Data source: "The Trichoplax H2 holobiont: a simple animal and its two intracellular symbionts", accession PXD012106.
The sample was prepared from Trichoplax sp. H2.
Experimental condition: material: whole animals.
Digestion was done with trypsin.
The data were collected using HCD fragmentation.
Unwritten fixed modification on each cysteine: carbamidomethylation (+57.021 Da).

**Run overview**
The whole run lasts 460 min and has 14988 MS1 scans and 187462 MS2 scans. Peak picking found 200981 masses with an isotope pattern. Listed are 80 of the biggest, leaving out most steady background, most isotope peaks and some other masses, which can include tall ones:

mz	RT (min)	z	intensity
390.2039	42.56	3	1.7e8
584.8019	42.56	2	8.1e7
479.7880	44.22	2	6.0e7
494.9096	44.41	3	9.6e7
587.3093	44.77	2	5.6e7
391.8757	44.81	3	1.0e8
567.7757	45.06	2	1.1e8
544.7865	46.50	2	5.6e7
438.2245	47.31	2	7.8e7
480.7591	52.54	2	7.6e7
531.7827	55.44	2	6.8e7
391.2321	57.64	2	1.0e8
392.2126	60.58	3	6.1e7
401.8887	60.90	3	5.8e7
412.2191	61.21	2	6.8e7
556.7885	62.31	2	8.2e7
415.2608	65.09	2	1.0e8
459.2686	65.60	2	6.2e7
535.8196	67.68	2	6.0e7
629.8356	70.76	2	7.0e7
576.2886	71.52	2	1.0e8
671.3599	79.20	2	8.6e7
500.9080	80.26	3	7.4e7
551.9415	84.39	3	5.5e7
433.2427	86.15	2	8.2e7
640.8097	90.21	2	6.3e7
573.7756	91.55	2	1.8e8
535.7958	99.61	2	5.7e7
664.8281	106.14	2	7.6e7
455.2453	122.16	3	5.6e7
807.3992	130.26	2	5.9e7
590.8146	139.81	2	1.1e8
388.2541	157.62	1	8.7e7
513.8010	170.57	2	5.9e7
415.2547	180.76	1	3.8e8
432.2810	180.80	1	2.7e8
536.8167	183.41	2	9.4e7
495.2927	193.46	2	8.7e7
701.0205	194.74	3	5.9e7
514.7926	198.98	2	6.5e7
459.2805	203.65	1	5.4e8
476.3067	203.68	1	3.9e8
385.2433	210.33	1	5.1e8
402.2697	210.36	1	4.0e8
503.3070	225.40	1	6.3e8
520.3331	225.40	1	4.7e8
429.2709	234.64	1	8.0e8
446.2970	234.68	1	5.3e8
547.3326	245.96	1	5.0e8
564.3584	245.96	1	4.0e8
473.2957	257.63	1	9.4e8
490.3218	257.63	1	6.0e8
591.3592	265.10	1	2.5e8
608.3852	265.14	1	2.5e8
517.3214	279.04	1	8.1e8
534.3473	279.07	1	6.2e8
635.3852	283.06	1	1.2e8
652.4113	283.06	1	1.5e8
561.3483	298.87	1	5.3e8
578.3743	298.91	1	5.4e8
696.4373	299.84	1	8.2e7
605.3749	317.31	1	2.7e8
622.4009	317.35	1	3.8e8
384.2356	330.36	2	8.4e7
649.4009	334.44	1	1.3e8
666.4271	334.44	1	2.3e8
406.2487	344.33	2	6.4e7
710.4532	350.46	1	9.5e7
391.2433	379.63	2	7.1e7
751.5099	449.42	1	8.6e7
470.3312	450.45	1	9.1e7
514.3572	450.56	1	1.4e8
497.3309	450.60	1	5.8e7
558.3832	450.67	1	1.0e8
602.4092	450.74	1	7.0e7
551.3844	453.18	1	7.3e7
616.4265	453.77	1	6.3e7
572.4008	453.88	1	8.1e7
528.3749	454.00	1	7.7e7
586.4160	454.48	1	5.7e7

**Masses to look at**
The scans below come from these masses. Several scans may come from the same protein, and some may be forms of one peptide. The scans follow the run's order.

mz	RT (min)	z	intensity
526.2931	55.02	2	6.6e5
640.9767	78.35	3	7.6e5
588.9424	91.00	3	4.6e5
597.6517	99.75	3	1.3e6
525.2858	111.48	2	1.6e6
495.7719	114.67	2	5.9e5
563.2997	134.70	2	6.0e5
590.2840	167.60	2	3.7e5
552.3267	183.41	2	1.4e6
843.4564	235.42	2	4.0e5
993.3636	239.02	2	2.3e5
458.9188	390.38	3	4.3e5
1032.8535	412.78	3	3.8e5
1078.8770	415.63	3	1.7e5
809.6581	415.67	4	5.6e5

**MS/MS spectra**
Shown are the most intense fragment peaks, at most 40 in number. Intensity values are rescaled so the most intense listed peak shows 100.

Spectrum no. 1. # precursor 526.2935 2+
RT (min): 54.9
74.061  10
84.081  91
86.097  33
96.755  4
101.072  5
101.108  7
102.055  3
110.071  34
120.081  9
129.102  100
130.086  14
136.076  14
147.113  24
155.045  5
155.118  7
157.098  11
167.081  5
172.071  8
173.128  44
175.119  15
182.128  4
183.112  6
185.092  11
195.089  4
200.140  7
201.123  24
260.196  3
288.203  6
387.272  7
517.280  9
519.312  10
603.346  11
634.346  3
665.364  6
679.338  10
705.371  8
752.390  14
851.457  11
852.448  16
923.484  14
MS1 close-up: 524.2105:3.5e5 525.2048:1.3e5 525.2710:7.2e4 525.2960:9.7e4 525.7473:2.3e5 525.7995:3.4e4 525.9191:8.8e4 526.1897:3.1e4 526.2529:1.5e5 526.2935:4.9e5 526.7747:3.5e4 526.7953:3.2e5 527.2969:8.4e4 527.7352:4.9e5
Peak identities:
T immonium	74.061
K-NH3 immonium	84.081
L/I immonium	86.097
a1	101.108
F immonium	120.081
y1-H2O	129.102
y1-NH3	130.086
y1	147.113
b2-H2O	182.128
b2-NH3	183.112
b2	200.140
y2	260.196
precursor-H2O 2+	517.280
y5	519.312
y6	634.346
y7	705.371
y8	852.448
y9	923.484
Peptide call: KAFADGTTLK
Confidence: almost certain, 99%
Lower-ranked matches: -

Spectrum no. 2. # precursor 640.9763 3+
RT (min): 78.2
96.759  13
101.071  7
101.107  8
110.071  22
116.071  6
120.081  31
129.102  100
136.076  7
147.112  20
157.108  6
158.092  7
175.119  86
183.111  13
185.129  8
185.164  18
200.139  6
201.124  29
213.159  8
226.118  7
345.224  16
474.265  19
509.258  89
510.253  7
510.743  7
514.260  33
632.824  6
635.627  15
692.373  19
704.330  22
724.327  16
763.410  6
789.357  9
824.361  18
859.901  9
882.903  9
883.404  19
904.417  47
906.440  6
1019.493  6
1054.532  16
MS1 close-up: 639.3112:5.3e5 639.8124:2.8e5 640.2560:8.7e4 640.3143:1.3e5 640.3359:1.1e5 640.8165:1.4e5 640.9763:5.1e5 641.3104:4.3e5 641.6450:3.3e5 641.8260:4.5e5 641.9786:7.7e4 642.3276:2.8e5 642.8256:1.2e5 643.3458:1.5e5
Peak identities:
Q immonium	101.071
F immonium	120.081
y1-H2O	157.108
y1-NH3	158.092
y1	175.119
y3	345.224
y4	474.265
y9 2+	509.258
b4	514.260
y12 2+	704.330
b12 2+	724.327
b14 2+	824.361
y15 2+	882.903
y15 2+ 13C	883.404
b7	904.417
Peptide call: RLEDFQDASNRDEAVR
Confidence: highly likely, 90%
Lower-ranked matches: -

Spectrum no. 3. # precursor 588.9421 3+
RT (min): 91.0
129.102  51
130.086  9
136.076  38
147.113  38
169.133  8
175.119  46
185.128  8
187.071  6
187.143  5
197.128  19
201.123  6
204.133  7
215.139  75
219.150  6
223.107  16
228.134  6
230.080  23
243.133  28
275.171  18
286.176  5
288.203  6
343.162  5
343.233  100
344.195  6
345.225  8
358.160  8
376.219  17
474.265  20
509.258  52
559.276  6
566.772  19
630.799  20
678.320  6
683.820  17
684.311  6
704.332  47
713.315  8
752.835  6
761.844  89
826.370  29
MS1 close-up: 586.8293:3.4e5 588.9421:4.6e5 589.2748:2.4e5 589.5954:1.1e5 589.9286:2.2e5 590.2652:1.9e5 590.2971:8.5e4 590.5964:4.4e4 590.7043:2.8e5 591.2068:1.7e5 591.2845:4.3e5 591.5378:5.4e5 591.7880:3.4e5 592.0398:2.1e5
Compared with scan 2, this peptide measures about 156.10 Da lighter. The peaks in common include scan 2's y1, y3, y4, y9 2+ and y12 2+. Moved by the same mass: scan 2's b4 to 358.160 (b3 here).
Peak identities:
y1	175.119
internal DA	187.071
a2	215.139
b2	243.133
y3	345.225
b3	358.160
y4	474.265
y9 2+	509.258
y10 2+	566.772
y11 2+	630.799
y12 2+	704.332
y13-H2O 2+	752.835
y13 2+	761.844
y14 2+	826.370
Peptide call: LEDFQDASNRDEAVR
Confidence: almost certain, 99%
Lower-ranked matches: -

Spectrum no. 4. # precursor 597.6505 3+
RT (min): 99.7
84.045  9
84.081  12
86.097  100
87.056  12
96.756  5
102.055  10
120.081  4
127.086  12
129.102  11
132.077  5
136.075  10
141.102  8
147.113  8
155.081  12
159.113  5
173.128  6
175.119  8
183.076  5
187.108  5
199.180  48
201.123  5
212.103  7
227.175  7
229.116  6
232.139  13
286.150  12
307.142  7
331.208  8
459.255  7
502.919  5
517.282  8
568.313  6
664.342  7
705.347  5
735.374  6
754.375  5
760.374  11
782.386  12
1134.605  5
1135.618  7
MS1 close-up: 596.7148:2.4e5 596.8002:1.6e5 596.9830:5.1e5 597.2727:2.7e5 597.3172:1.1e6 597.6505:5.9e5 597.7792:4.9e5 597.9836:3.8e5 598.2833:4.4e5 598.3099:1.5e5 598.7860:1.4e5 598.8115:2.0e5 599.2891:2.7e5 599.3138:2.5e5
Peak identities:
K-NH3 immonium	84.081
L/I immonium	86.097
a2	87.056
F immonium	120.081
y1-H2O	129.102
y1	147.113
b3	212.103
b6	568.313
b7	754.375
Peptide call: GGPDKLWLCNVFTRK
Confidence: less likely, 35%
Lower-ranked matches: -

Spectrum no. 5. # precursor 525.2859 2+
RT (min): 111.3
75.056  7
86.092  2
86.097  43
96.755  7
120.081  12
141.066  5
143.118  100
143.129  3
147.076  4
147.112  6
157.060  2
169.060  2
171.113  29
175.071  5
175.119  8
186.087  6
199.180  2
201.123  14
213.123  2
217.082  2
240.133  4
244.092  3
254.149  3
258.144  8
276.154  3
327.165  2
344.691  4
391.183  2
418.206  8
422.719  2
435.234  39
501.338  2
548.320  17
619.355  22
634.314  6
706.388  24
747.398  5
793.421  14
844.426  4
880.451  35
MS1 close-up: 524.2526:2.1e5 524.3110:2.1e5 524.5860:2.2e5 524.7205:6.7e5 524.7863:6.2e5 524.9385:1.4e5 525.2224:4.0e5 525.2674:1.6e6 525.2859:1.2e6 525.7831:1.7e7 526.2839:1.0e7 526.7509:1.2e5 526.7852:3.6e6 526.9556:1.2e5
Peak identities:
L/I immonium	86.097
F immonium	120.081
y1	147.112
y2-NH3	201.123
b2	217.082
y5	501.338
Peptide call: ESFGQAVIAK
Confidence: highly likely, 90%
Lower-ranked matches: -
Probable second peptide in the scan: GISSSALPYR, 2+, precursor 525.78. Ions: b2 171.113, y1 175.119, b3 258.144, y3 435.234, y4 548.320, y5 619.355, y6 706.388, y7 793.421, y8 880.451

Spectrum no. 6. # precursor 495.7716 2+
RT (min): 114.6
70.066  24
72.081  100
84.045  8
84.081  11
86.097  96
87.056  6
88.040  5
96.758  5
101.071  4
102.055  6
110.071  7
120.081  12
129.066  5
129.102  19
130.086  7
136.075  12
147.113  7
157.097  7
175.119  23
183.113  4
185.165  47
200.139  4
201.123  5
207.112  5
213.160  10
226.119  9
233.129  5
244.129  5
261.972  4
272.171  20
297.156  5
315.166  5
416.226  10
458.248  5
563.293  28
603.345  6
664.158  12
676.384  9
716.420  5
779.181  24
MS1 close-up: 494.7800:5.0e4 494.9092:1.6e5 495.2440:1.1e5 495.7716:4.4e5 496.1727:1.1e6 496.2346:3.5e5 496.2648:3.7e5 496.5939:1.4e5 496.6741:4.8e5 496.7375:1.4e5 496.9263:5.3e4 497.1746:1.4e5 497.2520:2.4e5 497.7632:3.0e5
Peak identities:
P immonium	70.066
V immonium	72.081
L/I immonium	86.097
F immonium	120.081
a2	129.102
b2	157.097
b3-H2O	226.119
b3	244.129
y2	272.171
b4-H2O	297.156
b4	315.166
y4	416.226
y5	563.293
y6	676.384
Peptide call: VGSAIFGSRP
Confidence: almost certain, 99%
Lower-ranked matches: -

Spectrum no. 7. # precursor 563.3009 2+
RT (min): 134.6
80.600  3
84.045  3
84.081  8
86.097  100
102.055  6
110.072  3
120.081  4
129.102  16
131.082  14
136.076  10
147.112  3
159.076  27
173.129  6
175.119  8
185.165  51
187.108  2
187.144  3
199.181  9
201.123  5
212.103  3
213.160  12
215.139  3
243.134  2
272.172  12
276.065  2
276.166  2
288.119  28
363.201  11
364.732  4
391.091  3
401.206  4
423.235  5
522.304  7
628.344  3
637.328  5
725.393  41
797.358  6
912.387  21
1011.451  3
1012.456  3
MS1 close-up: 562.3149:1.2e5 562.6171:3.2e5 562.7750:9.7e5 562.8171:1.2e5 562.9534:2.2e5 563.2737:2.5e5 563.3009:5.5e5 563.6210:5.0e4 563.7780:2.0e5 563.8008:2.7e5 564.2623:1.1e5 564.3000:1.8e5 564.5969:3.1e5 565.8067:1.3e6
Peak identities:
E-H2O immonium	84.045
L/I immonium	86.097
E immonium	102.055
a2	131.082
b2	159.076
y1	175.119
internal PN	212.103
internal EL-CO	215.139
internal EL	243.134
y2	272.172
b3	288.119
y6 2+	363.201
b4	401.206
y5	628.344
Peptide call: SAELPNIEPR
Confidence: almost certain, 99%
Lower-ranked matches: -
Probable second peptide in the scan: IVDCDVFTR, 2+, precursor 562.77. Ions: b2 213.160, y2 276.166, y3 423.235, y4 522.304, y5 637.328, y6 797.358, y7 912.387, y8 1011.451

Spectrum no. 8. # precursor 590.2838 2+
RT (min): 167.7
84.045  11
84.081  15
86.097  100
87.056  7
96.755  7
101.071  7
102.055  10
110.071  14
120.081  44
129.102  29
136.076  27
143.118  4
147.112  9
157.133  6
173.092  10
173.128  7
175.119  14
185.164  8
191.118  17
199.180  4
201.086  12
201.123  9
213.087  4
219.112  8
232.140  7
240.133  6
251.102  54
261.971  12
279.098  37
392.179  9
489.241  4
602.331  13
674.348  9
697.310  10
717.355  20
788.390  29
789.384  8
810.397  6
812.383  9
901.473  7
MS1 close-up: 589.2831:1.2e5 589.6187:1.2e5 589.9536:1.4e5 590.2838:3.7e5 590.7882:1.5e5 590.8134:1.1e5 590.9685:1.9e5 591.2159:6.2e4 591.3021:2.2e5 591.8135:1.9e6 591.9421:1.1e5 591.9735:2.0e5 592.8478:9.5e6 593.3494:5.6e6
Peak identities:
E-H2O immonium	84.045
L/I immonium	86.097
Q immonium	101.071
E immonium	102.055
Y immonium	136.076
y1	175.119
y2	232.140
a2	251.102
b2	279.098
b3	392.179
y4	489.241
y5	602.331
y6	717.355
y7	788.390
y8	901.473
Peptide call: DYLADIQEGR
Confidence: almost certain, 99%
Lower-ranked matches: -

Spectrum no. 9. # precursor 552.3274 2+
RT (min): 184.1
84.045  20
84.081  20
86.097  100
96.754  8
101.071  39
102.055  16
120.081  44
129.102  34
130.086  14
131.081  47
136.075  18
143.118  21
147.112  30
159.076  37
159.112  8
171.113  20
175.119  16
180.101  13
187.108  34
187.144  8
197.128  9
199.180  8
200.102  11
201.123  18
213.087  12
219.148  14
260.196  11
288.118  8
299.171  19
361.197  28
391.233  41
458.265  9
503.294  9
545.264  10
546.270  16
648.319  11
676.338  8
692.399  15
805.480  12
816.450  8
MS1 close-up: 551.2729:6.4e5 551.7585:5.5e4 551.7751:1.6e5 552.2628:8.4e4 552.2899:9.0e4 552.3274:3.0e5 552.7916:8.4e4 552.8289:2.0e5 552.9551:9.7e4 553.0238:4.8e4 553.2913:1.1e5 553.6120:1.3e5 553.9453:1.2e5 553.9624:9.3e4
Peak identities:
Q-NH3 immonium	84.045
K-NH3 immonium	84.081
L/I immonium	86.097
Q immonium	101.071
F immonium	120.081
y1-H2O	129.102
y1-NH3	130.086
a2	143.118
y1	147.112
b2	171.113
b3	299.171
y3	391.233
y8-H2O 2+	458.265
y6	692.399
y7	805.480
Peptide call: VAQLTSIPFK
Confidence: almost certain, 99%
Lower-ranked matches: -

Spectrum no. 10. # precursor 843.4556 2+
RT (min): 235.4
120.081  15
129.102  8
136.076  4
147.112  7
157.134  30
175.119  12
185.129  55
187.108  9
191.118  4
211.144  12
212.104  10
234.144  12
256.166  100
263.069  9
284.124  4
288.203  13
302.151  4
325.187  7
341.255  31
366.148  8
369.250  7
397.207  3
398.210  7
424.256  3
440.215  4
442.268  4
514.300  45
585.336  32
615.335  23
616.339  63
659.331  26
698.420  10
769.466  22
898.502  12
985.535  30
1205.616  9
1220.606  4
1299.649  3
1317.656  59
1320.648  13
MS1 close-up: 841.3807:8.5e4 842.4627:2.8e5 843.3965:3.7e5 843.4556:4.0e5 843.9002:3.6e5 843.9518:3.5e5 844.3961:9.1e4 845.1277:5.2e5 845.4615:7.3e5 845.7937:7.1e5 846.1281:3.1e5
Peak identities:
y1-H2O	129.102
y1	147.112
a2	157.134
b2	185.129
internal IP	211.144
internal PN	212.104
y2	234.144
b3	256.166
internal IPN	325.187
a4	341.255
b4	369.250
internal PNLD	440.215
y12 2+	659.331
y11	1220.606
y12-H2O	1299.649
y12	1317.656
Peptide call: LAAIPNLDTVETVDSK
Confidence: highly likely, 90%
Lower-ranked matches: -
Probable second peptide in the scan: FAM[+15.9949]DGYSEALAPELR, 2+, precursor 843.39. Ions: y1 175.119, y2 288.203, b3 366.148, y4 514.300, y5 585.336, y6 698.420, y8 898.502, y9 985.535, y11 1205.616, y12 1320.648

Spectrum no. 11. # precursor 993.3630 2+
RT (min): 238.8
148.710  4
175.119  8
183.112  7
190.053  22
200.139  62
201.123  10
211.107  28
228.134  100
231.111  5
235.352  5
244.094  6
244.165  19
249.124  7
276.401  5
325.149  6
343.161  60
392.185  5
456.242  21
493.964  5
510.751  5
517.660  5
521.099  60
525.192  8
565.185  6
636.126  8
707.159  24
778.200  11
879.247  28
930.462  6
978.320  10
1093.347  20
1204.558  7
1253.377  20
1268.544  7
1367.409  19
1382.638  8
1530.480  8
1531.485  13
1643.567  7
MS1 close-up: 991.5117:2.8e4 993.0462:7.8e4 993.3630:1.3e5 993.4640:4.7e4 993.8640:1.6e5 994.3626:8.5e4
Peak identities: nothing assigned
Peptide call: unidentified

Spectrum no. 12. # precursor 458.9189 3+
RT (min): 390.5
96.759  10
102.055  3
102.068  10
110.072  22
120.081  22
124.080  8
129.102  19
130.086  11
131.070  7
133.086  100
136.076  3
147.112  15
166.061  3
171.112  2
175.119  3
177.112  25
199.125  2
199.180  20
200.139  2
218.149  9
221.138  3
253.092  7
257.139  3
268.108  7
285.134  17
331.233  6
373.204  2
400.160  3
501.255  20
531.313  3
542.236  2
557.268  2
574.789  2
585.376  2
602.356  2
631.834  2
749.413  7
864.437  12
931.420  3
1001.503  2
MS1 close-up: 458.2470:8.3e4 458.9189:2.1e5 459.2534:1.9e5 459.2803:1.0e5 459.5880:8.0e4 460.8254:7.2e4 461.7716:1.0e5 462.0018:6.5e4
Peak identities:
E immonium	102.055
H immonium	110.072
F immonium	120.081
y1-H2O	129.102
y1-NH3	130.086
y1	147.112
a2	199.180
y2-H2O	200.139
y2	218.149
y3	331.233
internal FHD	400.160
y9 2+	501.255
y5	531.313
y10 2+	574.789
y7	749.413
y8	864.437
y9	1001.503
Peptide call: IIFHDFAAEIAK
Confidence: almost certain, 99%
Lower-ranked matches: -

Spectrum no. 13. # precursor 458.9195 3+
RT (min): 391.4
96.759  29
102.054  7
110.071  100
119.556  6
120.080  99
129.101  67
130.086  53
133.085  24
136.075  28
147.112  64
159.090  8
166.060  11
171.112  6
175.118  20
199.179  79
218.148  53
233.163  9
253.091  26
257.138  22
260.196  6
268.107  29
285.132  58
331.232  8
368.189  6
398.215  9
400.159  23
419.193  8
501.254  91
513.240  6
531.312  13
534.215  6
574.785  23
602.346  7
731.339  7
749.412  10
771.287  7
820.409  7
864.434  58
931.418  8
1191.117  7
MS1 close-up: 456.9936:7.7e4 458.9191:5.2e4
The same precursor as scan 12. Shared peaks include scan 12's y1, y2, y3, y5, y7, y8, y9 2+ and y10 2+.
Peak identities:
E immonium	102.054
H immonium	110.071
F immonium	120.080
y1-H2O	129.101
y1-NH3	130.086
y1	147.112
a2	199.179
y2	218.148
internal HD	253.091
internal FH-CO	257.138
internal FH	285.132
y3	331.232
internal IFH	398.215
internal FHD	400.159
y9 2+	501.254
internal IFHD	513.240
y5	531.312
y10 2+	574.785
y6	602.346
y7	749.412
y8	864.434
Peptide call: IIFHDFAAEIAK
Confidence: almost certain, 99%
Lower-ranked matches: -

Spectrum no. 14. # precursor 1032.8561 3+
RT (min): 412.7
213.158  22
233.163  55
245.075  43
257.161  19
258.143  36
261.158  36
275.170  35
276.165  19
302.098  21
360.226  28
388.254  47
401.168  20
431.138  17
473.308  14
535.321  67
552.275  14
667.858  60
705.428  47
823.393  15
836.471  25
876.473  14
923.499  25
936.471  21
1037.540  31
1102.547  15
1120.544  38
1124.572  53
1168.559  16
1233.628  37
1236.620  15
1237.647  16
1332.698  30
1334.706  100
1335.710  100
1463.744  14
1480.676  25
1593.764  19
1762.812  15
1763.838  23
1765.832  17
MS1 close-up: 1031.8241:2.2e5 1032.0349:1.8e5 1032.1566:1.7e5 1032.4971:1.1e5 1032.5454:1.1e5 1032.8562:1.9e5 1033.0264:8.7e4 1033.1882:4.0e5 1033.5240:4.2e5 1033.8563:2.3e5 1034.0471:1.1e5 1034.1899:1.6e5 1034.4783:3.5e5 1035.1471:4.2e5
Peak identities:
internal IV	213.158
a2	233.163
internal ED	245.075
y2-H2O	257.161
y2-NH3	258.143
b2	261.158
y2	275.170
internal GED	302.098
y3	388.254
internal VGED	401.168
internal GEDE	431.138
y4	535.321
y12 2+	667.858
y6	705.428
y7	836.471
b8	876.473
y8	923.499
y9	1037.540
b10-H2O	1102.547
b10	1120.544
y10	1124.572
b11	1233.628
y11	1237.647
b12	1332.698
y12	1334.706
y12 13C	1335.710
y13	1463.744
b16	1762.812
Peptide call: IFSASKLEDEIVGEDEPLSNSMGLFLQK
Confidence: almost certain, 99%
Lower-ranked matches: -

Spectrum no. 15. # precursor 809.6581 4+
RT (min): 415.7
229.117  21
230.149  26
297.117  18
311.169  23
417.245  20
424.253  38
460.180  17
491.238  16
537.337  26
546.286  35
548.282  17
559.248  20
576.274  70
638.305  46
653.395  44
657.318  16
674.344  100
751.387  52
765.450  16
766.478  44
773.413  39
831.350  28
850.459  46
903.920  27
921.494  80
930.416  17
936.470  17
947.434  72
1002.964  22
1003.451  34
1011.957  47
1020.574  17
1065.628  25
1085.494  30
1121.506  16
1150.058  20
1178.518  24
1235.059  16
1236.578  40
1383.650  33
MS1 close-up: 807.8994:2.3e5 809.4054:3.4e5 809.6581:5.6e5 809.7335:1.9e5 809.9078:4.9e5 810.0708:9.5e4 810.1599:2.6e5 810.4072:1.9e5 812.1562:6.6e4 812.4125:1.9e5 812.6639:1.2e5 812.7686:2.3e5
Peak identities:
internal ID	229.117
b2	230.149
internal PVN	311.169
y3	417.245
internal PVNL	424.253
internal PVNLI	537.337
y4	546.286
b6	653.395
y5-NH3	657.318
y5	674.344
b7	766.478
y6	773.413
y15 2+	903.920
y7	936.470
y16 2+	947.434
y17-NH3 2+	1003.451
y17 2+	1011.957
b10	1065.628
y18 2+	1085.494
b21 2+	1150.058
y20 2+	1178.518
y21 2+	1235.059
y10	1236.578
y11	1383.650
Peptide call: TKPVNLIIDAFESGQTHFGENYVQELER picked at isotope +1
Confidence: almost certain, 99%
Lower-ranked matches: -

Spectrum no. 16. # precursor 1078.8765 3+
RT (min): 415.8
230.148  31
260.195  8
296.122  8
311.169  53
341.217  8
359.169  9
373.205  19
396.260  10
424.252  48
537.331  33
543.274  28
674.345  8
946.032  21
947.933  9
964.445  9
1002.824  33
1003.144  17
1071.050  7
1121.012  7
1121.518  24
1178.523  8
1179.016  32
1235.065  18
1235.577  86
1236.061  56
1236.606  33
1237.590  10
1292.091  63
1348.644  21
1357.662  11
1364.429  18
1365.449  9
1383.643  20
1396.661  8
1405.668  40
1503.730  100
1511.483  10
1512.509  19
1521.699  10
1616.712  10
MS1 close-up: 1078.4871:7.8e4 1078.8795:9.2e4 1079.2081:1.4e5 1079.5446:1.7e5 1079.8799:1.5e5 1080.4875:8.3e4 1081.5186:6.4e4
Peak identities:
b2	230.148
y5	674.345
y19 2+	1121.012
y20 2+	1178.523
y21 2+	1235.065
y11	1383.643
y24-NH3 2+	1396.661
Peptide call: TKPVNLIIDAFESGQTHFGENYVQELER
Confidence: highly likely, 90%
Lower-ranked matches: -

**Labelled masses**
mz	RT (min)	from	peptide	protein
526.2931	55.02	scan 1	KAFADGTTLK	fumarate hydratase (B3SAK5)
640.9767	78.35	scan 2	RLEDFQDASNRDEAVR	Squalene synthase (B3S1Z2)
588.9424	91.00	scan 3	LEDFQDASNRDEAVR	Squalene synthase (B3S1Z2)
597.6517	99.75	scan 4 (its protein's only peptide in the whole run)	GGPDKLWLCNVFTRK (only a guess)	Hexosyltransferase (B3RXY5), if the peptide is right (rests on one peptide)
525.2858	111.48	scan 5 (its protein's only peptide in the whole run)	ESFGQAVIAK	GSKIP domain-containing protein (B3RSY6) (rests on one peptide)
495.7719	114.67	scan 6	VGSAIFGSRP	Pyridoxal phosphate homeostasis protein (B3SB77)
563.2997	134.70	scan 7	SAELPNIEPR	Pyridoxal phosphate homeostasis protein (B3SB77)
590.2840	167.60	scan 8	DYLADIQEGR	Squalene synthase (B3S1Z2)
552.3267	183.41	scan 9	VAQLTSIPFK	fumarate hydratase (B3SAK5)
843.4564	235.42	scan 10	LAAIPNLDTVETVDSK	Pyridoxal phosphate homeostasis protein (B3SB77)
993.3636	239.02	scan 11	unlabelled	-
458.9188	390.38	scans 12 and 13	IIFHDFAAEIAK	Squalene synthase (B3S1Z2)
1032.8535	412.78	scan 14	IFSASKLEDEIVGEDEPLSNSMGLFLQK	Squalene synthase (B3S1Z2)
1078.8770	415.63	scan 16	TKPVNLIIDAFESGQTHFGENYVQELER	Pyridoxal phosphate homeostasis protein (B3SB77)
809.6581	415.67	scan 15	TKPVNLIIDAFESGQTHFGENYVQELER picked at isotope +1	Pyridoxal phosphate homeostasis protein (B3SB77)

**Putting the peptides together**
- Scans 1 and 9: 2 peptides of fumarate hydratase (TRIADDRAFT_61292, B3SAK5, Trichoplax adhaerens). These scans cover residues 279-288 and 456-465 of its 495 residues.
- Scans 2, 3, 8, 12, 13 and 14: 5 peptides of Squalene synthase (TRIADDRAFT_27912, B3S1Z2, Trichoplax adhaerens). These scans cover residues 186-213, 219-228, 242-257 and 336-347 of its 408 residues.
- Scans 6, 7, 10, 15 and 16: 4 peptides of Pyridoxal phosphate homeostasis protein (TRIADDRAFT_61518, B3SB77, Trichoplax adhaerens). These scans cover residues 35-44, 51-78, 109-124 and 245-254 of its 254 residues.